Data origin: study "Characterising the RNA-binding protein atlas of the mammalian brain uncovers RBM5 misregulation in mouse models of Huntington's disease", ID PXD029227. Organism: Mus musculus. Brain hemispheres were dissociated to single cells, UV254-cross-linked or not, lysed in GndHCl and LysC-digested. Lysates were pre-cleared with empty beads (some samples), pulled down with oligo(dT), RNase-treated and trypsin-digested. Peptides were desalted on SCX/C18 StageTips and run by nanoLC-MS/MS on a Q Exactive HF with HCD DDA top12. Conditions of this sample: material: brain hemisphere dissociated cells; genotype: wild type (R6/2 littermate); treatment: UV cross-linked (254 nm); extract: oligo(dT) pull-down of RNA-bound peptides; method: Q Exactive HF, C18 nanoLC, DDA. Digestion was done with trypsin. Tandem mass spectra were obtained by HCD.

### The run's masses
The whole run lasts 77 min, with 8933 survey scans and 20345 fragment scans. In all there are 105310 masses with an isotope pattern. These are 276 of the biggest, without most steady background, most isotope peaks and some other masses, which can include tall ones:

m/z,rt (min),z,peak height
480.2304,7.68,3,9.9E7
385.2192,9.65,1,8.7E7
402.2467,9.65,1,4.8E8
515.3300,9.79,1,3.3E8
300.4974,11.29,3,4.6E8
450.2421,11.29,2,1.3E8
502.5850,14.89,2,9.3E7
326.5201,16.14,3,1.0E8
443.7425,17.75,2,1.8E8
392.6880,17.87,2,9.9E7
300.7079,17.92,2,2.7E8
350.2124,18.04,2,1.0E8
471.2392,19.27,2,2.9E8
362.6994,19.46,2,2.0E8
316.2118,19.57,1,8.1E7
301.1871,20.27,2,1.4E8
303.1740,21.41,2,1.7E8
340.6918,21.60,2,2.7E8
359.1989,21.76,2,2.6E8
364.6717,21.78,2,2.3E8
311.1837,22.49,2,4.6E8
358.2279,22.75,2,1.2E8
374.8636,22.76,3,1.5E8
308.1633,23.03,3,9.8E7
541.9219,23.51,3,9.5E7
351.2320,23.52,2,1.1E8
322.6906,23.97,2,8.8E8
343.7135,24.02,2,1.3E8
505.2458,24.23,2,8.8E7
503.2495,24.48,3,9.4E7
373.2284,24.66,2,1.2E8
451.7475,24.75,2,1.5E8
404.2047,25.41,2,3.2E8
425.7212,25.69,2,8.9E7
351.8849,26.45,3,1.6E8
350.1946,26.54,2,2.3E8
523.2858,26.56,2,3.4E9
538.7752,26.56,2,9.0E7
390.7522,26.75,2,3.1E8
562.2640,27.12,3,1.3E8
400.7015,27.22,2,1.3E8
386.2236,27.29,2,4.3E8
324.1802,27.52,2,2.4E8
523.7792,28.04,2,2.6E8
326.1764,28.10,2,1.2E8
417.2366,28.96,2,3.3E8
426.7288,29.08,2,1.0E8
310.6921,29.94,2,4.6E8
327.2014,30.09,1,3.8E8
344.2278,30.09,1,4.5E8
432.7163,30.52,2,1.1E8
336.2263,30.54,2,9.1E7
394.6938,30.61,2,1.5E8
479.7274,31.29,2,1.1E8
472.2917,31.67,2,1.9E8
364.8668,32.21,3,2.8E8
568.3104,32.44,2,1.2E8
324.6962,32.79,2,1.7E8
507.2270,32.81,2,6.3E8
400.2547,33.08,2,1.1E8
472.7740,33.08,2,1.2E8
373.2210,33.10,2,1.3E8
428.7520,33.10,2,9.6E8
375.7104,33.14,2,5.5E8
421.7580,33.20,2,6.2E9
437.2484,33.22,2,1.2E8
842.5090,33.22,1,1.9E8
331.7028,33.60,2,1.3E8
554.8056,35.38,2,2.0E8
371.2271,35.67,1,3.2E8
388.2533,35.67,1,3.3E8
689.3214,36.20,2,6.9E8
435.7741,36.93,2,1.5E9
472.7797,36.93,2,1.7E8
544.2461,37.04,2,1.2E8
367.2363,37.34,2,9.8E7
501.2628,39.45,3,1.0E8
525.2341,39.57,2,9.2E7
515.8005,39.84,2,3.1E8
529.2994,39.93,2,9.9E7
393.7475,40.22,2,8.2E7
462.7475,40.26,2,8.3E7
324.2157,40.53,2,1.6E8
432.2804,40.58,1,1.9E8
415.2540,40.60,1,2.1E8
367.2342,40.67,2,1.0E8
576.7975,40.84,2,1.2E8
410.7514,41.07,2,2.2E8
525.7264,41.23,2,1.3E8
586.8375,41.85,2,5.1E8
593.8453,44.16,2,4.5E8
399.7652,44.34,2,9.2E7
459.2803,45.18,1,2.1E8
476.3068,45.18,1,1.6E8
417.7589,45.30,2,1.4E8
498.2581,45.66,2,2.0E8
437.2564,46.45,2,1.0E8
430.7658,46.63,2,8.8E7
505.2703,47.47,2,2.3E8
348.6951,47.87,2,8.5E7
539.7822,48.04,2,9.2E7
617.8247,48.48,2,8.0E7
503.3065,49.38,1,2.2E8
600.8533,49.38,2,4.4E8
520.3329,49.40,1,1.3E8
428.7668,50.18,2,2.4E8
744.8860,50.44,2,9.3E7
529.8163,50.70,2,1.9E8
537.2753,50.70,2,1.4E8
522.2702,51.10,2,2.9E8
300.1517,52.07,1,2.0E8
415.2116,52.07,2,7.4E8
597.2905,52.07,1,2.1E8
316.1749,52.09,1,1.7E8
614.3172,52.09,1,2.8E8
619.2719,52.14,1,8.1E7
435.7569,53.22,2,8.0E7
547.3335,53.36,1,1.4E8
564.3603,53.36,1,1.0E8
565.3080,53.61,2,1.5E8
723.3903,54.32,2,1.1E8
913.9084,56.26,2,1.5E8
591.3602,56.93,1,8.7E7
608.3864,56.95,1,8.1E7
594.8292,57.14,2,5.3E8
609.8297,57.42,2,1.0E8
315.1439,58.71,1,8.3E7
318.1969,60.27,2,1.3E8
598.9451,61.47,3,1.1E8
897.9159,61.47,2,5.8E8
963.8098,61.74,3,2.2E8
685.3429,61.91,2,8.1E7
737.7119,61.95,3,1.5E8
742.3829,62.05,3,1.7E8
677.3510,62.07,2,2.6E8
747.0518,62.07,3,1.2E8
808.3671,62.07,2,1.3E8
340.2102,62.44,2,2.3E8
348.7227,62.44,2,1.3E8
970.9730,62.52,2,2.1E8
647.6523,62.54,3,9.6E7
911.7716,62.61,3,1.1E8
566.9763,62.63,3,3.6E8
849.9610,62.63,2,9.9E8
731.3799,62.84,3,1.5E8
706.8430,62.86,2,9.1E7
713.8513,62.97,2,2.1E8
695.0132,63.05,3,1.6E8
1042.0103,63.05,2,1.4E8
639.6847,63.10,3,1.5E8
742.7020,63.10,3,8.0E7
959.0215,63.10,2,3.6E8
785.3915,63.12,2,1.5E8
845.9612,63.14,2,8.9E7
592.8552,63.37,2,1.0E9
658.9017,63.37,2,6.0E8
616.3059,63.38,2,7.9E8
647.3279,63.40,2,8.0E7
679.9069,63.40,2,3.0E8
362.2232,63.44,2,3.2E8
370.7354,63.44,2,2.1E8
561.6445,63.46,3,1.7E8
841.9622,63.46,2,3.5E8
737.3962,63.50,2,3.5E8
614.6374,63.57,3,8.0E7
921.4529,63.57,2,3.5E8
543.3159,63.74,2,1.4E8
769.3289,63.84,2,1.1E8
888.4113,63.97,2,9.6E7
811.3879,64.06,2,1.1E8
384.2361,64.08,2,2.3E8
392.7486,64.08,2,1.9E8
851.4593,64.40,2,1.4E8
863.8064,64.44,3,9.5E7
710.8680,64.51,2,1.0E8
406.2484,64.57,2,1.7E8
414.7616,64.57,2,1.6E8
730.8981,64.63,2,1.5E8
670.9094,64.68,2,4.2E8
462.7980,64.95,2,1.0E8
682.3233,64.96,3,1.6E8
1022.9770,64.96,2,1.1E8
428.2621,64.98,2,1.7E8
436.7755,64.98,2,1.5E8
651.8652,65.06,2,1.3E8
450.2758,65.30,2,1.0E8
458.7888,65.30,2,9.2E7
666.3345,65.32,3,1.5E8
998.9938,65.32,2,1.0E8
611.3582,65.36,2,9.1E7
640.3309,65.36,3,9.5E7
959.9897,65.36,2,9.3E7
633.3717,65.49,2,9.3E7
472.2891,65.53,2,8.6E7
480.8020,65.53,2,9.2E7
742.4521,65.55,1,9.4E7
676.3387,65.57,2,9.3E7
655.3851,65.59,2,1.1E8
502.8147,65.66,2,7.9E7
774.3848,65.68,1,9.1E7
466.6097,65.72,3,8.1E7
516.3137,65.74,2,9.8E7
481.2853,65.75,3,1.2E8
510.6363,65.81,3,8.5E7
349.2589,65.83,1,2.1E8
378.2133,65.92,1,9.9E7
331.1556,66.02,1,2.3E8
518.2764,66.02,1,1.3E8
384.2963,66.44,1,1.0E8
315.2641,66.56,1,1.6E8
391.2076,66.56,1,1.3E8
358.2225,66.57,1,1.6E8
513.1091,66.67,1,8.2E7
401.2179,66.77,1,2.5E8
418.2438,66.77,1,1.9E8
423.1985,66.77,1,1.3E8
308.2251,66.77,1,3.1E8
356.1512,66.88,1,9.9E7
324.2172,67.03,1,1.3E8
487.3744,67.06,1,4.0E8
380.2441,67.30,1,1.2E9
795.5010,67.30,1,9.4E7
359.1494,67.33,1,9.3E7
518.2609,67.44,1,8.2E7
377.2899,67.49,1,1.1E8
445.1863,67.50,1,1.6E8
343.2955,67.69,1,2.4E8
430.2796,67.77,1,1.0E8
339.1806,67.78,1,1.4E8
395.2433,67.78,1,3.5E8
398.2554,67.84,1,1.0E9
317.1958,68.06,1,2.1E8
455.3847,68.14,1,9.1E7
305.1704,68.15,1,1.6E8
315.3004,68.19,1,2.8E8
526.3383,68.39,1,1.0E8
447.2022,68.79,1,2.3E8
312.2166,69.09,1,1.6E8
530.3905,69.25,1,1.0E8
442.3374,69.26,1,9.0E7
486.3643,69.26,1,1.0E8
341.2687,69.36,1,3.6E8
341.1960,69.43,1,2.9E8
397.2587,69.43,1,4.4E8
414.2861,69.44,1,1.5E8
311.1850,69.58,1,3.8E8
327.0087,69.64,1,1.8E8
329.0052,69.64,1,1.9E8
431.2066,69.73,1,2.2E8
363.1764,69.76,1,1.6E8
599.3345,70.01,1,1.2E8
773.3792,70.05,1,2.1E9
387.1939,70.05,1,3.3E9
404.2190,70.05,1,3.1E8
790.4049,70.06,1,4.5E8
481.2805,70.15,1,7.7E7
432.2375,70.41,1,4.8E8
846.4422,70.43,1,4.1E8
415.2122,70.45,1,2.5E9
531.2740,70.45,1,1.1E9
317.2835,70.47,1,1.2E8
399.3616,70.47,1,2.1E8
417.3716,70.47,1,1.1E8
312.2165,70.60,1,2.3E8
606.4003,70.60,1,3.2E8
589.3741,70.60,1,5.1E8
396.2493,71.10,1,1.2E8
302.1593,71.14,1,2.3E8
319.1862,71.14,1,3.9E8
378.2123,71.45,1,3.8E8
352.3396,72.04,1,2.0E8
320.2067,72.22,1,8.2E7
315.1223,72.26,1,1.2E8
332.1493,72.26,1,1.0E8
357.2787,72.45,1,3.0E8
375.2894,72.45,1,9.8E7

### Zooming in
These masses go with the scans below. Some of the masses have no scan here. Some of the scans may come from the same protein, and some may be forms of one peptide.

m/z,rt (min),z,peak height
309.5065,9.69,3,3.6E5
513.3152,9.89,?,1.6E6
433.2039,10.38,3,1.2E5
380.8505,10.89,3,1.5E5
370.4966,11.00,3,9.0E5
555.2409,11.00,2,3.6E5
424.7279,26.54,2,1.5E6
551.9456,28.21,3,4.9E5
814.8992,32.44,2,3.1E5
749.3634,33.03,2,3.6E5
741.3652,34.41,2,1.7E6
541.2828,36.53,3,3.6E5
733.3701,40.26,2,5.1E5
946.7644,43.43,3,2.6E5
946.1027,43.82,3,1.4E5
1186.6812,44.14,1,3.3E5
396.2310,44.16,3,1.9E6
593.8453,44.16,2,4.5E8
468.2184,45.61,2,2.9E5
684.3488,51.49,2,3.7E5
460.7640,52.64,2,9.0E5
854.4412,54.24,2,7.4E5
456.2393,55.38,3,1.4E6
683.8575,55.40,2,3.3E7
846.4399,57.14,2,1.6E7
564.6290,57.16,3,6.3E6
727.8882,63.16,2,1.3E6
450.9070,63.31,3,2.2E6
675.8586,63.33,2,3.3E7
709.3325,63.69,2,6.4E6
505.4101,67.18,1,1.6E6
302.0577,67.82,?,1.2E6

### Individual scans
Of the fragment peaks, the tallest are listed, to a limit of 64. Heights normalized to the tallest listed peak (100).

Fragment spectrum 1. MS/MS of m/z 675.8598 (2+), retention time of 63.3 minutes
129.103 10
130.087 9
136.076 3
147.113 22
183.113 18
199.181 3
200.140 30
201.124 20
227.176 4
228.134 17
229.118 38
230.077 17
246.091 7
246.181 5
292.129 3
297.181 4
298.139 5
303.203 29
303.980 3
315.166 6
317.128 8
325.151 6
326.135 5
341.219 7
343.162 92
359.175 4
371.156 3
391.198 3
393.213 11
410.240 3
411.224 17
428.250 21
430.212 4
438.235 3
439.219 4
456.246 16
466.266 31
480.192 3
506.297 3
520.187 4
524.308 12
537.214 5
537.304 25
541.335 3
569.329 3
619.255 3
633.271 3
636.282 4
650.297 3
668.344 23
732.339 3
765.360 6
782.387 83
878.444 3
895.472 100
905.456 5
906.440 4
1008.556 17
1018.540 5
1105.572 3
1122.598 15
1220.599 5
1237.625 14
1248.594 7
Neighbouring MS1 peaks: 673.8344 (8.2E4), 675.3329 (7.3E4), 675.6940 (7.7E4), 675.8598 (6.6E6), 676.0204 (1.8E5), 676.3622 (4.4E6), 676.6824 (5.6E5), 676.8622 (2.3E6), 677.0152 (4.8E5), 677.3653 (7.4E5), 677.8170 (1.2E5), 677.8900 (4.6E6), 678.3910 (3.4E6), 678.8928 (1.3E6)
Assigned peaks: 147.11 -> y1, 246.18 -> y2, 303.20 -> y3, 466.27 -> y4, 537.30 -> y5, 668.34 -> y6, 782.39 -> y7, 895.47 -> y8, 1008.56 -> y9, 1122.60 -> y10, 1237.63 -> y11, 229.12 -> b2, 343.16 -> b3, 456.25 -> b4, 569.33 -> b5, 129.10 -> y1-H2O, 130.09 -> y1-NH3, 765.36 -> y7-NH3, 878.44 -> y8-NH3, 1105.57 -> y10-NH3, 1220.60 -> y11-NH3, 325.15 -> b3-H2O, 326.14 -> b3-NH3, 438.24 -> b4-H2O, 439.22 -> b4-NH3, 201.12 -> a2, 315.17 -> a3, 428.25 -> a4, 541.34 -> a5, 199.18 -> LL-CO internal, 200.14 -> NL-CO internal, 227.18 -> LL internal, 228.13 -> NL internal, 230.08 -> DN internal, 246.09 -> NM internal, 292.13 -> AYG internal, 317.13 -> NMA internal, 341.22 -> NLL internal, 359.18 -> LNM internal, 391.20 -> AYGV internal, 430.21 -> LNMA internal, 480.19 -> NMAY internal, 136.08 -> imm Y
Best hit: LDNLLNMAYGVK (99%)
Source protein: ELAV-like protein 4 (Elavl4, Q61701) (or a close relative)

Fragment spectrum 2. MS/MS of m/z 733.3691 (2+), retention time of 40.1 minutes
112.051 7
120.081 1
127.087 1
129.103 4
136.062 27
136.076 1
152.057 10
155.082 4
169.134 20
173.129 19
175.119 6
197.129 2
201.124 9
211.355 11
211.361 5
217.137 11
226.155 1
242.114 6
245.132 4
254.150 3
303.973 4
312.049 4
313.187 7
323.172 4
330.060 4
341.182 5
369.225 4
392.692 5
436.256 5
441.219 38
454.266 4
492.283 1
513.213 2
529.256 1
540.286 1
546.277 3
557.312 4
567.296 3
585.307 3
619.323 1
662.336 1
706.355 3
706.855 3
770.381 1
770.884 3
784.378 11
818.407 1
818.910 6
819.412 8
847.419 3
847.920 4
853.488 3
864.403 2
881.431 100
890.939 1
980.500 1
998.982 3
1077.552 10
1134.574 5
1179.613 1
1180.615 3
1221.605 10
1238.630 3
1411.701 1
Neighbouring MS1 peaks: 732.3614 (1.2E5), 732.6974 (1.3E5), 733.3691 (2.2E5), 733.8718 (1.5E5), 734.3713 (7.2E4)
Assigned peaks: 175.12 -> y1, 369.23 -> y3, 529.26 -> y4, 784.38 -> y7, 392.69 -> y7(2+), 881.43 -> y8, 441.22 -> y8(2+), 980.50 -> y9, 1077.55 -> y10, 1134.57 -> y11, 1221.61 -> y12, 245.13 -> b2, 585.31 -> b6, 864.40 -> y8-NH3, 567.30 -> b6-H2O, 217.14 -> a2, 557.31 -> a6, 127.09 -> GP-CO internal, 155.08 -> GP internal, 169.13 -> PV-CO internal, 197.13 -> PV internal, 242.11 -> SGP internal, 254.15 -> GPV internal, 341.18 -> SGPV internal, 513.21 -> PPSAC[Carbamidomethyl] internal
Best hit: LMSGPVPPSAC[Carbamidomethyl]PPR (99%)
Source protein: ELAV-like protein 4 (Elavl4, Q61701)

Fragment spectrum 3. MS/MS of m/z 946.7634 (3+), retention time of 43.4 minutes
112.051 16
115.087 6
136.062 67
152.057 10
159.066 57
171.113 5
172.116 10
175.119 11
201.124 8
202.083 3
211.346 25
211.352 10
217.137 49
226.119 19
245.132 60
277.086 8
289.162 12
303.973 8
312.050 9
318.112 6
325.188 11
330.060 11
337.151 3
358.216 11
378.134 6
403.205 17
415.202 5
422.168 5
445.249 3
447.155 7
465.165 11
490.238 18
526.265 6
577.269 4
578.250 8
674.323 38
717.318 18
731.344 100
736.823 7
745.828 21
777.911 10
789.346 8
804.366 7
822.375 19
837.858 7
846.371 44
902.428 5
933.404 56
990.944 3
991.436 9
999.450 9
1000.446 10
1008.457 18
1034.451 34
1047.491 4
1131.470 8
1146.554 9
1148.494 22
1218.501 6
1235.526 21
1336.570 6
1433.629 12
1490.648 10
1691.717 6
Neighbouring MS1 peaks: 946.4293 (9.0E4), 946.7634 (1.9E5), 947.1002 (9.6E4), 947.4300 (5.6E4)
Assigned peaks: 175.12 -> y1, 289.16 -> y2, 403.21 -> y3, 490.24 -> y4, 577.27 -> y5, 674.32 -> y6, 731.34 -> y7, 846.37 -> y8, 933.40 -> y9, 1034.45 -> y10, 1148.49 -> y11, 1235.53 -> y12, 1336.57 -> y13, 1433.63 -> y14, 717.32 -> y14(2+), 1490.65 -> y15, 745.83 -> y15(2+), 1691.72 -> y17, 1008.46 -> y20(2+), 245.13 -> b2, 358.22 -> b3, 445.25 -> b4, 822.38 -> b7, 1047.49 -> b9, 1146.55 -> b10, 1131.47 -> y11-NH3, 1218.50 -> y12-NH3, 736.82 -> y15-H2O(2+), 837.86 -> y17-NH3(2+), 999.45 -> y20-H2O(2+), 804.37 -> b7-H2O, 217.14 -> a2, 201.12 -> IS internal, 202.08 -> SN internal, 226.12 -> PQ internal, 277.09 -> M[Oxidation]E internal, 325.19 -> PQV internal, 378.13 -> TM[Oxidation]E internal, 465.17 -> STM[Oxidation]E internal, 526.27 -> PQVSN internal
Best hit: MIISTM[Oxidation]EPQVSNGPTSNTSN[Deamidated]GPSSNNR with an M+1 precursor (90%)
Source protein: ELAV-like protein 4 (Elavl4, Q61701)

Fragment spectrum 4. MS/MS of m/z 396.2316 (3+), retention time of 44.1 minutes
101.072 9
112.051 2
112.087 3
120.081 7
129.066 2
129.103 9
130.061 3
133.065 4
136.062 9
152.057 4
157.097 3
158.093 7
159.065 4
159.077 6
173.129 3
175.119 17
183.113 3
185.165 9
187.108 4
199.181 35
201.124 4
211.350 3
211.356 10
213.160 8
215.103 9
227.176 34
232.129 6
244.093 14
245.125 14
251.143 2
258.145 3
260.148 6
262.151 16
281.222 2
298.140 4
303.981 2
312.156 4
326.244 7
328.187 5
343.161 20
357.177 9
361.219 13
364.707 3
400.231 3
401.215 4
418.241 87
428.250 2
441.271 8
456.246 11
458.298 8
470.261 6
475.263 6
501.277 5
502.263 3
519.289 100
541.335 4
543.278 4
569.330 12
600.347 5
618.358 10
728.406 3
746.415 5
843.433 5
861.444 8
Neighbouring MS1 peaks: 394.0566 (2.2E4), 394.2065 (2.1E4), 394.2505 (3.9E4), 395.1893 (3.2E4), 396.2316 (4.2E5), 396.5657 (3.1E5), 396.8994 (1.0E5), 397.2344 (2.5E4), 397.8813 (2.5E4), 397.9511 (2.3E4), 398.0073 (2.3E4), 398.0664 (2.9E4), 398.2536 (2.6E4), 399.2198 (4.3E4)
Assigned peaks: 175.12 -> y1, 262.15 -> y2, 361.22 -> y3, 418.24 -> y4, 519.29 -> y5, 260.15 -> y5(2+), 618.36 -> y6, 746.42 -> y7, 861.44 -> y8, 227.18 -> b2, 326.24 -> b3, 441.27 -> b4, 569.33 -> b5, 158.09 -> y1-NH3, 245.13 -> y2-NH3, 400.23 -> y4-H2O, 401.22 -> y4-NH3, 501.28 -> y5-H2O, 502.26 -> y5-NH3, 251.14 -> y5-H2O(2+), 600.35 -> y6-H2O, 728.41 -> y7-H2O, 364.71 -> y7-H2O(2+), 843.43 -> y8-H2O, 199.18 -> a2, 541.34 -> a5, 129.10 -> GV-CO internal, 157.10 -> GV internal, 159.08 -> TG internal, 173.13 -> VT-CO internal, 183.11 -> VT-H2O internal, 185.17 -> LV-CO internal, 187.11 -> VS internal, 201.12 -> VT internal, 213.16 -> LV internal, 215.10 -> VD internal, 244.09 -> DQ internal, 258.15 -> VTG internal, 328.19 -> LVD internal, 343.16 -> VDQ internal, 456.25 -> LVDQ internal, 101.07 -> imm Q, 112.09 -> imm R-NH3
Best hit: ILVDQVTGVSR (99%)
Source protein: ELAV-like protein 4 (Elavl4, Q61701)

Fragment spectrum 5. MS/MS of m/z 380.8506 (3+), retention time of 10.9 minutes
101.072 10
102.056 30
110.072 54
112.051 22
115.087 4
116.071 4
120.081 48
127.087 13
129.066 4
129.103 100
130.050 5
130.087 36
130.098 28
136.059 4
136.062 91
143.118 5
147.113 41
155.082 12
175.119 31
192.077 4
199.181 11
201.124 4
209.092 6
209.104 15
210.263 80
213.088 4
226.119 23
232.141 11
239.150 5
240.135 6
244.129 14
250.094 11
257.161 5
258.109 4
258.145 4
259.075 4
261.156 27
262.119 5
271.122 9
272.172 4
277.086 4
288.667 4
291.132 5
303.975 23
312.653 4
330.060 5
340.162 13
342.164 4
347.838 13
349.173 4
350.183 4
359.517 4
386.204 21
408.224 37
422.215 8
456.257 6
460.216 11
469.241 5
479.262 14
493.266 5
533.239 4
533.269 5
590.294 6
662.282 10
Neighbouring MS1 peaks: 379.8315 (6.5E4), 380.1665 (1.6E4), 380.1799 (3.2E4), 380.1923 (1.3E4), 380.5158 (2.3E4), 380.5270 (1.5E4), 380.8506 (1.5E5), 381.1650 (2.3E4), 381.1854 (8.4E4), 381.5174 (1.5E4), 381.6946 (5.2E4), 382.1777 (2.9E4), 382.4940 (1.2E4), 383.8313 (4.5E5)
Assigned peaks: 147.11 -> y1, 261.16 -> y2, 408.22 -> y3, 479.26 -> y4, 240.14 -> y4(2+), 257.16 -> b2, 386.20 -> b3, 533.24 -> b4, 662.28 -> b5, 129.10 -> y1-H2O, 130.09 -> y1-NH3, 244.13 -> y2-NH3, 590.29 -> y5-H2O, 239.15 -> b2-H2O, 120.08 -> b2-H2O(2+), 469.24 -> b4-CH4SO, 359.52 -> parent-CH4SO(3+), 101.07 -> imm Q, 102.06 -> imm E
Best hit: KQEM[Oxidation]EAFNK (99%)
Source protein: Spectrin beta chain (Sptbn2, Q68FG2)

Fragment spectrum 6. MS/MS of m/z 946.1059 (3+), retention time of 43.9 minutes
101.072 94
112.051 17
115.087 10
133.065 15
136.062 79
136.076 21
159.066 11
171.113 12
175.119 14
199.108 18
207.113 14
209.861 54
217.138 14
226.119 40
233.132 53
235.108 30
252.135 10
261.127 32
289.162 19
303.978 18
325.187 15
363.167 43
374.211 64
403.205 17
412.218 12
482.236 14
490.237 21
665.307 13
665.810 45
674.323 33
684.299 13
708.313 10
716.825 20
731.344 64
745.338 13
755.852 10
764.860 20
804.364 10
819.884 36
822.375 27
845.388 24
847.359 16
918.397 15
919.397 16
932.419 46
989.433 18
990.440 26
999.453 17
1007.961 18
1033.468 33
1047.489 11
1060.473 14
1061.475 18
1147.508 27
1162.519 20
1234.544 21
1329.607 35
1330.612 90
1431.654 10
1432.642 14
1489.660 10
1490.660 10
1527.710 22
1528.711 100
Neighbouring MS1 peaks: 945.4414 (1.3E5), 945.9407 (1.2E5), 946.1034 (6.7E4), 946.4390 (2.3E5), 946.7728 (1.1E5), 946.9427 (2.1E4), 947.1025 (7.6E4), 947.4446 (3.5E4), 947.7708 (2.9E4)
Assigned peaks: 175.12 -> y1, 289.16 -> y2, 403.21 -> y3, 490.24 -> y4, 674.32 -> y6, 731.34 -> y7, 845.39 -> y8, 932.42 -> y9, 1033.47 -> y10, 1147.51 -> y11, 1234.54 -> y12, 1432.64 -> y14, 716.83 -> y14(2+), 1489.66 -> y15, 745.34 -> y15(2+), 1007.96 -> y20(2+), 261.13 -> b2, 374.21 -> b3, 822.38 -> b7, 1047.49 -> b9, 708.31 -> y14-NH3(2+), 999.45 -> y20-NH3(2+), 804.36 -> b7-H2O, 1330.61 -> b12-NH3, 233.13 -> a2, 171.11 -> PT-CO internal, 199.11 -> PT internal, 226.12 -> PQ internal, 325.19 -> PQV internal, 412.22 -> PQVS internal, 101.07 -> imm Q, 1490.66 -> y15 13C
Best hit: M[Oxidation]IISTMEPQVSNGPTSNTSNGPSSNNR (99%)
Source protein: ELAV-like protein 4 (Elavl4, Q61701)
Likely co-fragmented peptide: YAQPTPATAAAYSDSYGR (2+), giving 235.11 -> b2, 363.17 -> b3, 482.24 -> y4, 684.30 -> y6, 847.36 -> y7, 918.40 -> y8, 989.43 -> y9, 1060.47 -> y10, 1329.61 -> y13, 1527.71 -> y15

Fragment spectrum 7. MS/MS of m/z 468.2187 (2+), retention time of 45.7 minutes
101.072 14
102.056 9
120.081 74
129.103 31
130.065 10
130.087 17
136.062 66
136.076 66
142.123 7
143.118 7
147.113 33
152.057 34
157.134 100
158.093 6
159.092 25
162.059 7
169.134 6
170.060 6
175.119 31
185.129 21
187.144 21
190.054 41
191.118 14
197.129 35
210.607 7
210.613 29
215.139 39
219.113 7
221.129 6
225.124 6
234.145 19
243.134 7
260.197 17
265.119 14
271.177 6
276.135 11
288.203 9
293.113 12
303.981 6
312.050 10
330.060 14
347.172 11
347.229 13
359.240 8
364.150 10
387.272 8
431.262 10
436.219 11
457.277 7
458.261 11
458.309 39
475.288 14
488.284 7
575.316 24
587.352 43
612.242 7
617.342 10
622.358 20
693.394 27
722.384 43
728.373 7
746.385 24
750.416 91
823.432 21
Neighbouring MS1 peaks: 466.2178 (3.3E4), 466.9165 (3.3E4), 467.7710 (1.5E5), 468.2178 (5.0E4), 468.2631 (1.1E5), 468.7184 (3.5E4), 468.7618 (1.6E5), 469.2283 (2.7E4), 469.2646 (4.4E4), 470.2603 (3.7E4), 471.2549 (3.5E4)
Assigned peaks: 147.11 -> y1, 260.20 -> y2, 431.26 -> y4, 617.34 -> y5, 746.39 -> y6, 190.05 -> b1, 129.10 -> y1-H2O, 130.09 -> y1-NH3, 728.37 -> y6-H2O, 612.24 -> b5-CH4SO, 162.06 -> a1, 436.22 -> parent-CH4SO(2+), 102.06 -> imm E, 159.09 -> imm W
Best hit: [Acetyl]-M[Oxidation]EWNGLK (90%)
Source protein: ELAV-like protein 4 (Elavl4, Q61701)

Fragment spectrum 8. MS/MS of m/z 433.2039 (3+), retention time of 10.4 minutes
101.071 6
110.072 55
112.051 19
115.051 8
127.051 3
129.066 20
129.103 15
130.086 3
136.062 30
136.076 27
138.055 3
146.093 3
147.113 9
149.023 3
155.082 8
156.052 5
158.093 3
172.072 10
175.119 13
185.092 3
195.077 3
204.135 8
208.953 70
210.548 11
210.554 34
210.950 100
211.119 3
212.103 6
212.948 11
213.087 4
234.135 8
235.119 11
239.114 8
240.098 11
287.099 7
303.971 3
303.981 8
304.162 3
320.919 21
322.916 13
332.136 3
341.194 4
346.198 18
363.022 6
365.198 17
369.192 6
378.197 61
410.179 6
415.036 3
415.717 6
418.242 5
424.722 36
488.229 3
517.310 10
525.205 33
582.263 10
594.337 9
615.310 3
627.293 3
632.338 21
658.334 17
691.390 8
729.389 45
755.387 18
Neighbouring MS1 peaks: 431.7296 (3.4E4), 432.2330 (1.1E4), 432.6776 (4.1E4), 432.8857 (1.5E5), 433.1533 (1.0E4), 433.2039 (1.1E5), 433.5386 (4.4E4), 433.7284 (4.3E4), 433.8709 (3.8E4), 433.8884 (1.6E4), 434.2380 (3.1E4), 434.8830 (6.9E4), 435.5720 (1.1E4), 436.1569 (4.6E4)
Assigned peaks: 147.11 -> y1, 204.14 -> y2, 341.19 -> y3, 488.23 -> y4, 658.33 -> y6, 755.39 -> y7, 378.20 -> y7(2+), 129.10 -> y1-H2O, 130.09 -> y1-NH3, 594.34 -> y6-CH4SO, 691.39 -> y7-CH4SO, 346.20 -> y7-CH4SO(2+), 239.11 -> b2-H2O, 240.10 -> b2-NH3, 410.18 -> b5-H2O, 525.21 -> b6-H2O, 101.07 -> a1, 172.07 -> GGG internal, 287.10 -> GGGD internal, 110.07 -> imm H
Best hit: QQGGGDPGLM[Oxidation]HGK (99%)
Source protein: Retinol dehydrogenase 14 (Rdh14, Q9ERI6)

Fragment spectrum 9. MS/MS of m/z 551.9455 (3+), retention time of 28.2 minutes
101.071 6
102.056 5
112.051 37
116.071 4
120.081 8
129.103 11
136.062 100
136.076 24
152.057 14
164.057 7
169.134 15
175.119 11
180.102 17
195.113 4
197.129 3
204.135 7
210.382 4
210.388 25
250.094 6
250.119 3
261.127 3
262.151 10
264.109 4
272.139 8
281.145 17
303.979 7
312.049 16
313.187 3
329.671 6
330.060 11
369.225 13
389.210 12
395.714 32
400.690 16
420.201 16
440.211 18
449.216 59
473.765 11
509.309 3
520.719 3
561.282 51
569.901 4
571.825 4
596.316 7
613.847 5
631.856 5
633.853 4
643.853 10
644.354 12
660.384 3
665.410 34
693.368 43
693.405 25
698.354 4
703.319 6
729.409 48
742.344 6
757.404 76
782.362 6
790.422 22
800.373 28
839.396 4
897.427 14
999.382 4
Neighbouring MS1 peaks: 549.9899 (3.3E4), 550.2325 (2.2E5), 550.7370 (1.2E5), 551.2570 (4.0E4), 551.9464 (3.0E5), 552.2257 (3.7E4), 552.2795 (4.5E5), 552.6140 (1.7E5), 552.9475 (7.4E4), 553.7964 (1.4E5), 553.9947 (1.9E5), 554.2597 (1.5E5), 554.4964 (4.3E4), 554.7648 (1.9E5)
Assigned peaks: no assignments
Best hit: no confident match

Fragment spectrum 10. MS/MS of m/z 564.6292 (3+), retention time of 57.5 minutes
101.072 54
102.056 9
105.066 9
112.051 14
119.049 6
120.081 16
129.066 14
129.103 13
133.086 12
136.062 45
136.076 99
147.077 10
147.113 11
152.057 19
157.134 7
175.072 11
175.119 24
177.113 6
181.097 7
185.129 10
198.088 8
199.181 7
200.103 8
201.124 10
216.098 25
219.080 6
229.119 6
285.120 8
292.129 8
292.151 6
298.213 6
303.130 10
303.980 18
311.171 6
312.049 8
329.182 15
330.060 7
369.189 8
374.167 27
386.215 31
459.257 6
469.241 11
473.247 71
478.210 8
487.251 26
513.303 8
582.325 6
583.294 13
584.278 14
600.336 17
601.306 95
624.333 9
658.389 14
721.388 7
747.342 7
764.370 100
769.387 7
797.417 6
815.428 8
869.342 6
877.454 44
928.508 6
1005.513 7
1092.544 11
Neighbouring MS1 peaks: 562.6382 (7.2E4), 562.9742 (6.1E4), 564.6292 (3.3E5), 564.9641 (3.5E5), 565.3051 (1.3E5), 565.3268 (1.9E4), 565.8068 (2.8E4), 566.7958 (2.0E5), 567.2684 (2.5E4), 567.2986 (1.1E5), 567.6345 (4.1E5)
Assigned peaks: 175.12 -> y1, 386.22 -> y3, 473.25 -> y4, 601.31 -> y5, 764.37 -> y6, 877.45 -> y7, 1005.51 -> y8, 1092.54 -> y9, 175.07 -> b2, 303.13 -> b3, 374.17 -> b4, 487.25 -> b5, 600.34 -> b6, 815.43 -> b8, 928.51 -> b9, 369.19 -> y3-NH3, 583.29 -> y5-H2O, 584.28 -> y5-NH3, 292.15 -> y5-H2O(2+), 747.34 -> y6-NH3, 285.12 -> b3-H2O, 469.24 -> b5-H2O, 582.33 -> b6-H2O, 797.42 -> b8-H2O, 147.08 -> a2, 459.26 -> a5, 157.13 -> AL-CO internal, 185.13 -> AL internal, 198.09 -> SQ-H2O internal, 200.10 -> QA internal, 201.12 -> LS internal, 216.10 -> SQ internal, 292.13 -> YQ internal, 298.21 -> ALL internal, 311.17 -> LSQ-H2O internal, 329.18 -> LSQ internal, 101.07 -> imm Q, 136.08 -> imm Y
Best hit: SSQALLSQLYQSPNR (99%)
Source protein: ELAV-like protein 4 (Elavl4, Q61701)

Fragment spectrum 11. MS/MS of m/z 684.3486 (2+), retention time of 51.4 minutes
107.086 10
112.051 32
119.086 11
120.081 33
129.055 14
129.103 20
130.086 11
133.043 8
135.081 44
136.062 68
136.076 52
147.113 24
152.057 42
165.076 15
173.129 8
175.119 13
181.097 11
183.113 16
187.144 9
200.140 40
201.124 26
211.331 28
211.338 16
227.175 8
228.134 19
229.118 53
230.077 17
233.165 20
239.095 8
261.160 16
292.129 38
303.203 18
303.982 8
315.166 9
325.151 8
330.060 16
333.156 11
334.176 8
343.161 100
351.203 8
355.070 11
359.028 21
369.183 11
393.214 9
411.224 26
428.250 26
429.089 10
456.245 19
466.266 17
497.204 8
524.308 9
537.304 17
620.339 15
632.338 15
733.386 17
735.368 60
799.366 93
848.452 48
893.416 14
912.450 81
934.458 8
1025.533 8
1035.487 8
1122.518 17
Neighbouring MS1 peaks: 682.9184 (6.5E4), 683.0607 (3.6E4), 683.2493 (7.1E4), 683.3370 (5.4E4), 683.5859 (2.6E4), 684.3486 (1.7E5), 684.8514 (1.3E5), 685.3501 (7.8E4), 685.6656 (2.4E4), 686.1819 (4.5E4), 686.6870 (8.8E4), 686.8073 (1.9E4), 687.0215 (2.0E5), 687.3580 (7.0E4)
Against scan 1, the neutral mass is about 16.98 Da heavier. Recurring here: that scan's b2, b3, b4, y1, y3, y4 and y5. Moved by the same mass: scan 1's y7 to 799.37, y8 to 912.45, y9 to 1025.53.
Assigned peaks: 147.11 -> y1, 303.20 -> y3, 466.27 -> y4, 537.30 -> y5, 799.37 -> y7, 912.45 -> y8, 1025.53 -> y9, 229.12 -> b2, 343.16 -> b3, 456.25 -> b4, 1122.52 -> b10, 129.10 -> y1-H2O, 130.09 -> y1-NH3, 620.34 -> y6-CH4SO, 735.37 -> y7-CH4SO, 848.45 -> y8-CH4SO, 325.15 -> b3-H2O, 201.12 -> a2, 315.17 -> a3, 428.25 -> a4, 292.13 -> AYG internal, 136.08 -> imm Y
Best hit: LDNLLN[Deamidated]M[Oxidation]AYGVK (99%)
Source protein: ELAV-like protein 4 (Elavl4, Q61701) (or a close relative)

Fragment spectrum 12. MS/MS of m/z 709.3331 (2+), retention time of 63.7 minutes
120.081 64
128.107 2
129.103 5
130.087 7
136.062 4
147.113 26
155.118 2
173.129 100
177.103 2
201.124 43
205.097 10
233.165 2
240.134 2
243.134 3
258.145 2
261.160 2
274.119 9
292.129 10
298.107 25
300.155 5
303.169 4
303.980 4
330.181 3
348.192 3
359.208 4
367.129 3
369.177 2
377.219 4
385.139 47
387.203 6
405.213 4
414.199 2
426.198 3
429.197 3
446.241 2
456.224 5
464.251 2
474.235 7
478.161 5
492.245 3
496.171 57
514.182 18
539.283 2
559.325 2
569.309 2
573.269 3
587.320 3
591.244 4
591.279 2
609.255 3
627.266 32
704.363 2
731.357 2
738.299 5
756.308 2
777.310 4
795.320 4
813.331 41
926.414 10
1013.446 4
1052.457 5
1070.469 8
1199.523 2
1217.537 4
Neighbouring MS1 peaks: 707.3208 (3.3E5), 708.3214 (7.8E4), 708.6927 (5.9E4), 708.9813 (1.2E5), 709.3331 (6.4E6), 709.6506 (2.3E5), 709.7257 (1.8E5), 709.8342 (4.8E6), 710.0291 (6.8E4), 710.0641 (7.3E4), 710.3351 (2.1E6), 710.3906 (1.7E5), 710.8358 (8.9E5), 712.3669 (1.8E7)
Assigned peaks: 147.11 -> y1, 298.11 -> y2, 385.14 -> y3, 514.18 -> y4, 627.27 -> y5, 756.31 -> y6, 813.33 -> y7, 926.41 -> y8, 1013.45 -> y9, 1070.47 -> y10, 1217.54 -> y11, 201.12 -> b2, 348.19 -> b3, 405.21 -> b4, 492.25 -> b5, 129.10 -> y1-H2O, 130.09 -> y1-NH3, 367.13 -> y3-H2O, 496.17 -> y4-H2O, 609.26 -> y5-H2O, 738.30 -> y6-H2O, 795.32 -> y7-H2O, 1052.46 -> y10-H2O, 1199.52 -> y11-H2O, 330.18 -> b3-H2O, 387.20 -> b4-H2O, 474.24 -> b5-H2O, 587.32 -> b6-H2O, 173.13 -> a2, 377.22 -> a4, 464.25 -> a5, 177.10 -> FG-CO internal, 205.10 -> FG internal, 233.17 -> LF-CO internal, 240.13 -> GSI-H2O internal, 243.13 -> EI internal, 258.15 -> GSI internal, 261.16 -> LF internal, 274.12 -> FGS-H2O internal, 292.13 -> FGS internal, 300.16 -> IGE internal, 429.20 -> GEIE internal, 120.08 -> imm F
Best hit: SLFGSIGEIESC[Trioxidation]K (90%)
Source protein: ELAV-like protein 4 (Elavl4, Q61701) (or a close relative)

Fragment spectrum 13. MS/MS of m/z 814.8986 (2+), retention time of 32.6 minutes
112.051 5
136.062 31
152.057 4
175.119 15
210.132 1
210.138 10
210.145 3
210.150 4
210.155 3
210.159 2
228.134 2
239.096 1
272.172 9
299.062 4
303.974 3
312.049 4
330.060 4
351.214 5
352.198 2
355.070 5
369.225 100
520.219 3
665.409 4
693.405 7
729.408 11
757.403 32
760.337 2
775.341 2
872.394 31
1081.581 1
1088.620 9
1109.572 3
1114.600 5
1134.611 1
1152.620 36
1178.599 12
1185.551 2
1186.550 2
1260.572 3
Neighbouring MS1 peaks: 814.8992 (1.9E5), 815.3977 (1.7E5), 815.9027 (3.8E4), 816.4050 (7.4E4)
Assigned peaks: 175.12 -> y1, 272.17 -> y2, 369.23 -> y3, 520.22 -> y4, 775.34 -> y7, 872.39 -> y8, 757.40 -> b7, 1109.57 -> b11, 1260.57 -> b12, 351.21 -> y3-H2O, 352.20 -> y3-NH3, 693.41 -> b7-CH4SO, 729.41 -> a7, 1081.58 -> a11
Best hit: RLM[Oxidation]SGPVPPSAC[Trioxidation]PPR (35%)
Source protein: ELAV-like protein 4 (Elavl4, Q61701), if the peptide is right

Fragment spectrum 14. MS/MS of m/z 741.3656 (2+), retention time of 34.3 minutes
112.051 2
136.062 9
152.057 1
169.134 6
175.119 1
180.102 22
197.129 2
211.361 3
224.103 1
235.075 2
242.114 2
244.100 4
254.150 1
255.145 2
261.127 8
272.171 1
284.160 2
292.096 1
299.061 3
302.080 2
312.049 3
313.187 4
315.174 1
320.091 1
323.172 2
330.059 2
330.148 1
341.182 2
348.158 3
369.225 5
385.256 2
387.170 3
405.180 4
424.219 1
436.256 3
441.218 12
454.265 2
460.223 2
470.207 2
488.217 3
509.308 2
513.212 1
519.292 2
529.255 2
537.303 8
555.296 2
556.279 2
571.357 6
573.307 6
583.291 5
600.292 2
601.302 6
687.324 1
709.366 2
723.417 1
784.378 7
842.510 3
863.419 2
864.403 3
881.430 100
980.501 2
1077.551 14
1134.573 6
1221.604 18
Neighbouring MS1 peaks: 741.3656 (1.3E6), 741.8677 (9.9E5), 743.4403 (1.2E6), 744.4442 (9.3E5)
Relative to scan 2, this peptide measures about 15.99 Da heavier. Shared peaks include scan 2's y4, y7, y8, y8(2+), y9, y10, y11 and y12. Shifted by that mass: that scan's b2 to 261.13, b6 to 601.30.
Assigned peaks: 175.12 -> y1, 272.17 -> y2, 369.23 -> y3, 529.26 -> y4, 600.29 -> y5, 687.32 -> y6, 784.38 -> y7, 881.43 -> y8, 441.22 -> y8(2+), 980.50 -> y9, 1077.55 -> y10, 1134.57 -> y11, 1221.60 -> y12, 261.13 -> b2, 348.16 -> b3, 405.18 -> b4, 601.30 -> b6, 255.15 -> y2-NH3, 863.42 -> y8-H2O, 864.40 -> y8-NH3, 197.13 -> b2-CH4SO, 284.16 -> b3-CH4SO, 330.15 -> b3-H2O, 341.18 -> b4-CH4SO, 387.17 -> b4-H2O, 537.30 -> b6-CH4SO, 583.29 -> b6-H2O, 573.31 -> a6, 709.37 -> parent-CH4SO(2+), 224.10 -> SGP-H2O internal, 235.08 -> M[Oxidation]S internal, 242.11 -> SGP internal, 254.15 -> GPV internal, 292.10 -> M[Oxidation]SG internal, 513.21 -> PPSAC[Carbamidomethyl] internal
Best hit: LM[Oxidation]SGPVPPSAC[Carbamidomethyl]PPR (99%)
Source protein: ELAV-like protein 4 (Elavl4, Q61701)

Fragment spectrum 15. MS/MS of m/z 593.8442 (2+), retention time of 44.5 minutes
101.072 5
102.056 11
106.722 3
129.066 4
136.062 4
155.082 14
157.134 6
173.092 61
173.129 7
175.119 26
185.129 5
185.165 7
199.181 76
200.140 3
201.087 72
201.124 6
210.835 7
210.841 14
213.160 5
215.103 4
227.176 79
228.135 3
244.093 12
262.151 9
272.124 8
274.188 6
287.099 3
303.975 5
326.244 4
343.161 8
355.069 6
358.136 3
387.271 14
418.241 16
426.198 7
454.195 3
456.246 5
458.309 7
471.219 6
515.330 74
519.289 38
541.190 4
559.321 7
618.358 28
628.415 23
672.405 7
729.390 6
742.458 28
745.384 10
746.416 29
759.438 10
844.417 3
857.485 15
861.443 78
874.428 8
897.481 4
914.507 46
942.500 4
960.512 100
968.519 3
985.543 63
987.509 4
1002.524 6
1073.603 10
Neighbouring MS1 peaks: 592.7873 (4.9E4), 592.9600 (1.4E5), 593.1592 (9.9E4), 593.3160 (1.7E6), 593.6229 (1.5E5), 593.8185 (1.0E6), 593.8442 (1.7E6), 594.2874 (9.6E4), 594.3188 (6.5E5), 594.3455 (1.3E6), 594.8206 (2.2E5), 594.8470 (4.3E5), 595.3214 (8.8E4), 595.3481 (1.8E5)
Same neutral mass as scan 4, at another charge and at about the same time. Shared peaks include scan 4's b3, y1, y2, y4, y5, y6, y7 and y8.
Assigned peaks: 175.12 -> y1, 262.15 -> y2, 418.24 -> y4, 519.29 -> y5, 618.36 -> y6, 746.42 -> y7, 861.44 -> y8, 960.51 -> y9, 1073.60 -> y10, 227.18 -> b2, 326.24 -> b3, 729.39 -> y7-NH3, 844.42 -> y8-NH3, 942.50 -> y9-H2O, 199.18 -> a2, 173.13 -> VT-CO internal, 185.17 -> LV-CO internal, 200.14 -> QV-CO internal, 201.12 -> VT internal, 213.16 -> LV internal, 215.10 -> VD internal, 228.14 -> QV internal, 244.09 -> DQ internal, 343.16 -> VDQ internal, 456.25 -> LVDQ internal, 101.07 -> imm Q
Best hit: ILVDQVTGVSR (99%)
Source protein: ELAV-like protein 4 (Elavl4, Q61701)
Likely co-fragmented peptide: AEAGDNLGALVR (2+), giving 201.09 -> b2, 272.12 -> b3, 274.19 -> y2, 387.27 -> y3, 458.31 -> y4, 515.33 -> y5, 628.42 -> y6, 742.46 -> y7, 857.49 -> y8, 914.51 -> y9, 985.54 -> y10

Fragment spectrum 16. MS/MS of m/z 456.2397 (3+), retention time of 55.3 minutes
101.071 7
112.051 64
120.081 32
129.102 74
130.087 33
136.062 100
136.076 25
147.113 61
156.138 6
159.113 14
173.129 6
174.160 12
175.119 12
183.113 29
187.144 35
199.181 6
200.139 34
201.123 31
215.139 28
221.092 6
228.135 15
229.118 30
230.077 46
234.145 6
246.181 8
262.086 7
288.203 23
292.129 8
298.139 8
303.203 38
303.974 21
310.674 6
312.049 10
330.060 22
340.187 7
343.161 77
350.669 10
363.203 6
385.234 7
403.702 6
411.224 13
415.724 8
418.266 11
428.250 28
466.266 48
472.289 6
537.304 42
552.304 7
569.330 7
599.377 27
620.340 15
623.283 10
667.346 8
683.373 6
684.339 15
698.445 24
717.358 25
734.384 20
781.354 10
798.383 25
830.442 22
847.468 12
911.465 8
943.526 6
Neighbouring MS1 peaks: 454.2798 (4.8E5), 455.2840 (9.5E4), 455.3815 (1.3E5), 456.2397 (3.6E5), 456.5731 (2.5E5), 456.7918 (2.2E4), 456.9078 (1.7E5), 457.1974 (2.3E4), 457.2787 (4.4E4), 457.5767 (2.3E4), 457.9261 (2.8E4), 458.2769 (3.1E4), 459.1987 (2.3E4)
Compared with scan 11, this peptide measures about 0.99 Da lighter. Shared peaks include scan 11's b2, b3, y1, y3, y4 and y5. Shifted by that mass: scan 11's y7 to 798.38, y8 to 911.47.
Assigned peaks: 147.11 -> y1, 246.18 -> y2, 303.20 -> y3, 466.27 -> y4, 537.30 -> y5, 684.34 -> y6, 798.38 -> y7, 911.47 -> y8, 229.12 -> b2, 343.16 -> b3, 569.33 -> b5, 683.37 -> b6, 129.10 -> y1-H2O, 130.09 -> y1-NH3, 620.34 -> y6-CH4SO, 734.38 -> y7-CH4SO, 781.35 -> y7-NH3, 847.47 -> y8-CH4SO, 552.30 -> b5-NH3, 201.12 -> a2, 292.13 -> AYG internal, 136.08 -> imm Y
Best hit: LDNLLNM[Oxidation]AYGVK (99%)
Source protein: ELAV-like protein 4 (Elavl4, Q61701) (or a close relative)

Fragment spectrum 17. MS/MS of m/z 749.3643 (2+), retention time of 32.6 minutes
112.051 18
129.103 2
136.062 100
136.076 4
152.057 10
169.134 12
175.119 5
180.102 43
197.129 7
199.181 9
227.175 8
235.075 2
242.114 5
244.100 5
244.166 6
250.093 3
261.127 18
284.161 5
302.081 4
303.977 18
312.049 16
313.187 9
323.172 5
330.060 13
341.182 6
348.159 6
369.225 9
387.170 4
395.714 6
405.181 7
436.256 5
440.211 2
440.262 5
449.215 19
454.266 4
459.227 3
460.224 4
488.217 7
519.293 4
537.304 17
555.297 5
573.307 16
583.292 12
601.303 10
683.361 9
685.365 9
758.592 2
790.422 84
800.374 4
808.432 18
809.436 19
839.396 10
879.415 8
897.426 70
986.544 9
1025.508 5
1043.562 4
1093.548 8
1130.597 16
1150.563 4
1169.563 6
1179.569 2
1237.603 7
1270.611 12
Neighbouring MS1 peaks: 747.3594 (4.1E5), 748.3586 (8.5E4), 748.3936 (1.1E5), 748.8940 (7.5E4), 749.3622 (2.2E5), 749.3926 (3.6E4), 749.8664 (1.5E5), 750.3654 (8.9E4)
Against scan 14, the neutral mass is about 16.00 Da heavier. Recurring here: scan 14's b2, b3, b4, b6, y1 and y3. Moved by the same mass, divided by the ion's charge: that scan's y7 to 800.37, y8 to 897.43, y8(2+) to 449.22, y10 to 1093.55, y11 to 1150.56.
Assigned peaks: 175.12 -> y1, 369.23 -> y3, 800.37 -> y7, 897.43 -> y8, 449.22 -> y8(2+), 1093.55 -> y10, 1150.56 -> y11, 1237.60 -> y12, 261.13 -> b2, 348.16 -> b3, 405.18 -> b4, 601.30 -> b6, 879.42 -> y8-H2O, 440.21 -> y8-H2O(2+), 197.13 -> b2-CH4SO, 284.16 -> b3-CH4SO, 341.18 -> b4-CH4SO, 387.17 -> b4-H2O, 537.30 -> b6-CH4SO, 583.29 -> b6-H2O, 573.31 -> a6, 242.11 -> SGP internal
Best hit: LM[Oxidation]SGPVPP[Oxidation]SAC[Carbamidomethyl]PPR (65%)
Source protein: ELAV-like protein 4 (Elavl4, Q61701), if the peptide is right

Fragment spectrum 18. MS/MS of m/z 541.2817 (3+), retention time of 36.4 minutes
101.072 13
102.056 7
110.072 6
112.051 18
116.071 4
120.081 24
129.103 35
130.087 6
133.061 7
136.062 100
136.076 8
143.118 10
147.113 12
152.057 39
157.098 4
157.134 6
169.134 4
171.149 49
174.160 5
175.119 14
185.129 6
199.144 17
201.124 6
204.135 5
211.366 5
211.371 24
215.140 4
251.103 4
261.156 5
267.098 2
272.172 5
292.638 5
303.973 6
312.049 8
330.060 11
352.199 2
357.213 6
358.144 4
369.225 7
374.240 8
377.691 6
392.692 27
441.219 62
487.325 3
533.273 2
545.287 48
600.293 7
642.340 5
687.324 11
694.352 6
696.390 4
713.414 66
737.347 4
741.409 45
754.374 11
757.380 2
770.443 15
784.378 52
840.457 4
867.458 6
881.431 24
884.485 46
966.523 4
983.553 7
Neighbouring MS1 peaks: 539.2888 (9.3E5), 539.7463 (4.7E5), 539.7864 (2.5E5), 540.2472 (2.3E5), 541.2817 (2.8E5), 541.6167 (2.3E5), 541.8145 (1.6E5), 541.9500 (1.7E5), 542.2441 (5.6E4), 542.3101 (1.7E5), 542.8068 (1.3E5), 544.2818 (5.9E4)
Against scan 2, this peptide measures about 156.10 Da heavier. Recurring here: scan 2's y1, y3, y7, y7(2+), y8 and y8(2+). Shifted by that mass: that scan's b6 to 741.41 (b7 here).
Assigned peaks: 175.12 -> y1, 272.17 -> y2, 369.23 -> y3, 600.29 -> y5, 687.32 -> y6, 784.38 -> y7, 392.69 -> y7(2+), 881.43 -> y8, 441.22 -> y8(2+), 545.29 -> b5, 642.34 -> b6, 741.41 -> b7, 352.20 -> y3-NH3, 713.41 -> a7
Best hit: RLMSGPVPPSAC[Carbamidomethyl]PPR (99%)
Source protein: ELAV-like protein 4 (Elavl4, Q61701)
Likely co-fragmented peptide: VVNGPEILNK (2+), giving 147.11 -> y1, 199.14 -> b2, 261.16 -> y2, 374.24 -> y3, 487.33 -> y4, 770.44 -> y7, 884.49 -> y8, 983.55 -> y9

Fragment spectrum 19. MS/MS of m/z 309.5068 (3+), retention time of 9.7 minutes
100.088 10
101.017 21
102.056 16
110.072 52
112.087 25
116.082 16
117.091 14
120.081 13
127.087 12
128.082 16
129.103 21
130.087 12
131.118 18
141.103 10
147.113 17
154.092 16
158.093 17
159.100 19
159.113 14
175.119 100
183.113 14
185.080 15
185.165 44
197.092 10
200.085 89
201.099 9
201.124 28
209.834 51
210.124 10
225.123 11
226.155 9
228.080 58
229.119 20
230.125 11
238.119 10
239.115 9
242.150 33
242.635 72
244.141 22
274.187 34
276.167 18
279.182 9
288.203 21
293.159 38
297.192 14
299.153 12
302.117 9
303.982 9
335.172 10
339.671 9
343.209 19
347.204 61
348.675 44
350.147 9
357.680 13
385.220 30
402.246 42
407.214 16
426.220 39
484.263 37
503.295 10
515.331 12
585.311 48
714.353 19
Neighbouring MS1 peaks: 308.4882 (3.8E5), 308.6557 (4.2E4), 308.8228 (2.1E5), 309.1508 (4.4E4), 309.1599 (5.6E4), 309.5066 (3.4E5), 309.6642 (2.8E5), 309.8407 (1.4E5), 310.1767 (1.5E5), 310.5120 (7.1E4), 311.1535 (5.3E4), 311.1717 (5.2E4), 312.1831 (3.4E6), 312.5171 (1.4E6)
Assigned peaks: 175.12 -> y1, 276.17 -> y2, 347.20 -> y3, 484.26 -> y4, 242.64 -> y4(2+), 585.31 -> y5, 293.16 -> y5(2+), 714.35 -> y6, 357.68 -> y6(2+), 407.21 -> y7(2+), 158.09 -> y1-NH3, 348.68 -> y6-H2O(2+), 185.17 -> a2, 102.06 -> imm E, 110.07 -> imm H, 112.09 -> imm R-NH3
Best hit: LVETHATR (99%)
Source protein: Amyloid beta precursor like protein 1 (Aplp1, Q03157)

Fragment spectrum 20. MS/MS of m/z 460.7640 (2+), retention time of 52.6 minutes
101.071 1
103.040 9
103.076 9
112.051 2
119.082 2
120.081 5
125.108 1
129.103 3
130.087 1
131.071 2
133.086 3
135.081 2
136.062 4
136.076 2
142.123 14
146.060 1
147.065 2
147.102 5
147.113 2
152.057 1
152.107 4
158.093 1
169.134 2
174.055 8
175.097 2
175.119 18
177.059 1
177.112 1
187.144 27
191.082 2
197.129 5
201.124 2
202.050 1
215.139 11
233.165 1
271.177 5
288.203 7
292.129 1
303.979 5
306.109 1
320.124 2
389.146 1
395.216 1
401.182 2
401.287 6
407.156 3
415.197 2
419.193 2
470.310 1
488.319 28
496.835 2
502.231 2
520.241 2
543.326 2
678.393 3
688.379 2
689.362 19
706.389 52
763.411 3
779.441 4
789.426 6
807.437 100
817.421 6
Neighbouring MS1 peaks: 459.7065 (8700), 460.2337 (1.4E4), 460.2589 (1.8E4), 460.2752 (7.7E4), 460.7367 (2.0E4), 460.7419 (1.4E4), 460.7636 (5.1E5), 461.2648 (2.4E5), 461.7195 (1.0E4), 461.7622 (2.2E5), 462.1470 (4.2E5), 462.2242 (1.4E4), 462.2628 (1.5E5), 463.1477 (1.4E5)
Assigned peaks: 175.12 -> y1, 288.20 -> y2, 401.29 -> y3, 488.32 -> y4, 706.39 -> y5, 807.44 -> y6, 215.14 -> b2, 520.24 -> b4, 158.09 -> y1-NH3, 271.18 -> y2-NH3, 470.31 -> y4-H2O, 688.38 -> y5-H2O, 689.36 -> y5-NH3, 789.43 -> y6-H2O, 395.22 -> y6-H2O(2+), 197.13 -> b2-H2O, 415.20 -> b3-H2O, 502.23 -> b4-H2O, 187.14 -> a2, 201.12 -> SI internal, 292.13 -> TW[Dioxidation]-CO internal, 306.11 -> W[Dioxidation]S internal, 320.12 -> TW[Dioxidation] internal, 389.15 -> TW[Dioxidation]S-H2O internal, 401.18 -> W[Dioxidation]SI-H2O internal, 407.16 -> TW[Dioxidation]S internal, 419.19 -> W[Dioxidation]SI internal
Best hit: ITW[Dioxidation]SIIR (90%)
Source protein: V-type proton ATPase catalytic subunit A (Atp6v1a, P50516)

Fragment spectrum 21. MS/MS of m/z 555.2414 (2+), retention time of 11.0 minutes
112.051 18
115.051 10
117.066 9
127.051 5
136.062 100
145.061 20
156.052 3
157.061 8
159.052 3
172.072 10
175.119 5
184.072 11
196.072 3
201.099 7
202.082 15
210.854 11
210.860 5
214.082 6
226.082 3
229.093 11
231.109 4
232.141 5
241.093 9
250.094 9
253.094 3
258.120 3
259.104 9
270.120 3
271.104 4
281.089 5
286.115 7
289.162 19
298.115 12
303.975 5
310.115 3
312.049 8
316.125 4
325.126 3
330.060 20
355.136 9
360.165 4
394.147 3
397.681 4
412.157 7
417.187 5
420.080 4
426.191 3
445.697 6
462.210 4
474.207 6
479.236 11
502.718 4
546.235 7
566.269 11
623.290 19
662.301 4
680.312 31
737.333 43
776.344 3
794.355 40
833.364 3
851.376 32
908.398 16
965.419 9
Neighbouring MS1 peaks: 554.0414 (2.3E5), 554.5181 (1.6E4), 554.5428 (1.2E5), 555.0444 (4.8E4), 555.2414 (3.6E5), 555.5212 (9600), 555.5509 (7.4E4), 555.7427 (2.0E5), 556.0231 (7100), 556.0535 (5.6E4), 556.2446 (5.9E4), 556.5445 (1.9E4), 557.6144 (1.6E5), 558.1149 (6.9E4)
Assigned peaks: 175.12 -> y1, 566.27 -> y5, 623.29 -> y6, 680.31 -> y7, 737.33 -> y8, 115.05 -> b2, 172.07 -> b3, 229.09 -> b4, 286.12 -> b5, 355.14 -> b6-H2O, 412.16 -> b7-H2O, 201.10 -> a4, 258.12 -> a5, 546.24 -> parent-H2O(2+), 184.07 -> GGS-H2O internal, 202.08 -> GGS internal, 259.10 -> GGGS internal
Best hit: GGGGGSGGGGGNYR (99%)
Source protein: Heterogeneous nuclear ribonucleoprotein U-like protein 1 (Hnrnpul1, Q8VDM6)

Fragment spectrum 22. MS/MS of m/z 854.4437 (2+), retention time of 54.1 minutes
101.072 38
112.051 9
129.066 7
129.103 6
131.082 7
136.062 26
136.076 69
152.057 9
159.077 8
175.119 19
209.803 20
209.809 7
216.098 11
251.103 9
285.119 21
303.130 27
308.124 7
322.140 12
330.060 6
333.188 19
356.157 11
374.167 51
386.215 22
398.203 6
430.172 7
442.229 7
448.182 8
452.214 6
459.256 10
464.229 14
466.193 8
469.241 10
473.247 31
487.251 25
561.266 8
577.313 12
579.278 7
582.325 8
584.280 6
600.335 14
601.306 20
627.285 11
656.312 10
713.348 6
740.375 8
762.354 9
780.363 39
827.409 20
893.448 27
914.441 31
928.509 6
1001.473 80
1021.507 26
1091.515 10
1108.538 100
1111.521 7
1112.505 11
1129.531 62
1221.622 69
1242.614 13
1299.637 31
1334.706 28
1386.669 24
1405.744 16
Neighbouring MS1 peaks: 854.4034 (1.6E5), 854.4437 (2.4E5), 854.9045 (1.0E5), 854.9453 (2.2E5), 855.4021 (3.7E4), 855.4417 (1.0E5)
Assigned peaks: no assignments
Best hit: unidentified

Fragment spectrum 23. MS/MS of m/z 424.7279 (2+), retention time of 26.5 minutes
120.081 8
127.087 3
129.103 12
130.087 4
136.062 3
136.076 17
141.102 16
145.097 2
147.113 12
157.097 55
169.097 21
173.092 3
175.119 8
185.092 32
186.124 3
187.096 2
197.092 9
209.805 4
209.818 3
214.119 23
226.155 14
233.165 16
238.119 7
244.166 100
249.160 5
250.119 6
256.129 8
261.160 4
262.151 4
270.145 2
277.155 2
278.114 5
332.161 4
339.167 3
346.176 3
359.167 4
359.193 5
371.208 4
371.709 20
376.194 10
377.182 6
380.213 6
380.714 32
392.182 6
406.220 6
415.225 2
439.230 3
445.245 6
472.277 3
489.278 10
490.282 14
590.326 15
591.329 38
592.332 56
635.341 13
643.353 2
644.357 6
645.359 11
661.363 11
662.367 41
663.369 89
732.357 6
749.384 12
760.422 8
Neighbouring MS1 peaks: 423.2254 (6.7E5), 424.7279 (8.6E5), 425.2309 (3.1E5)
Assigned peaks: 147.11 -> y1, 244.17 -> y2, 359.19 -> y3, 472.28 -> y4, 635.34 -> y5, 749.38 -> y6, 214.12 -> b2, 377.18 -> b3, 129.10 -> y1-H2O, 130.09 -> y1-NH3, 226.16 -> y2-H2O, 732.36 -> y6-NH3, 197.09 -> b2-NH3, 359.17 -> b3-H2O, 186.12 -> a2, 392.18 -> YID internal, 136.08 -> imm Y
Best hit: VNYIDPK (99%)
Source protein: ELAV-like protein 4 (Elavl4, Q61701) (or a close relative)

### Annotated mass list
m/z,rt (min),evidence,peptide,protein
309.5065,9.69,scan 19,LVETHATR,Aplp1
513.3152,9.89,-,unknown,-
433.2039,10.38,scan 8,QQGGGDPGLM[Oxidation]HGK,Rdh14
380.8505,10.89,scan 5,KQEM[Oxidation]EAFNK,Sptbn2
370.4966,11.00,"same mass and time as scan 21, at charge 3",GGGGGSGGGGGNYR,Hnrnpul1
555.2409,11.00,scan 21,GGGGGSGGGGGNYR,Hnrnpul1
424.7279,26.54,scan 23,VNYIDPK,Elavl4 (or a close relative)
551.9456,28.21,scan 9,unknown,-
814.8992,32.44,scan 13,RLM[Oxidation]SGPVPPSAC[Trioxidation]PPR (only a guess),"Elavl4, if the peptide is right"
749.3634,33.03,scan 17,LM[Oxidation]SGPVPP[Oxidation]SAC[Carbamidomethyl]PPR (uncertain),"Elavl4, if the peptide is right"
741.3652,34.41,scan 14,LM[Oxidation]SGPVPPSAC[Carbamidomethyl]PPR,Elavl4
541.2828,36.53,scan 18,RLMSGPVPPSAC[Carbamidomethyl]PPR,Elavl4
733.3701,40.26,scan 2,LMSGPVPPSAC[Carbamidomethyl]PPR,Elavl4
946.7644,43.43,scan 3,MIISTM[Oxidation]EPQVSNGPTSNTSN[Deamidated]GPSSNNR with an M+1 precursor,Elavl4
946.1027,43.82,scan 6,M[Oxidation]IISTMEPQVSNGPTSNTSNGPSSNNR,Elavl4
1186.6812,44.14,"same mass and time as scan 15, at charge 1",ILVDQVTGVSR,Elavl4
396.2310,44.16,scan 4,ILVDQVTGVSR,Elavl4
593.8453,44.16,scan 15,ILVDQVTGVSR,Elavl4
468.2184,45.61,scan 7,[Acetyl]-M[Oxidation]EWNGLK,Elavl4
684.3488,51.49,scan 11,LDNLLN[Deamidated]M[Oxidation]AYGVK,Elavl4 (or a close relative)
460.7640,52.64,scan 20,ITW[Dioxidation]SIIR,Atp6v1a
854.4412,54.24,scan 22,unknown,-
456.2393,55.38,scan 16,LDNLLNM[Oxidation]AYGVK,Elavl4 (or a close relative)
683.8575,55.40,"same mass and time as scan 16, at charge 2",LDNLLNM[Oxidation]AYGVK,Elavl4 (or a close relative)
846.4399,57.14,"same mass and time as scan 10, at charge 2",SSQALLSQLYQSPNR,Elavl4
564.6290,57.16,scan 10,SSQALLSQLYQSPNR,Elavl4
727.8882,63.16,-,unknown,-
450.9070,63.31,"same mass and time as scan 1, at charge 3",LDNLLNMAYGVK,Elavl4 (or a close relative)
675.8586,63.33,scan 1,LDNLLNMAYGVK,Elavl4 (or a close relative)
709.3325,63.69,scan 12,SLFGSIGEIESC[Trioxidation]K,Elavl4 (or a close relative)
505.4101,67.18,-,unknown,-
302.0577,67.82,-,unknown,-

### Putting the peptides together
- Scans 1, 2, 3, 4, 6, 7, 10, 11, 12, 14, 15, 16, 18 and 23: 9 peptides of ELAV-like protein 4 (Elavl4, Q61701). These scans cover residues 1-34, 69-81, 97-103, 168-178, 222-236 and 251-277 of its 385 residues. 3 of the peptides could also come from a close relative. Scans 13 and 17 may belong here too.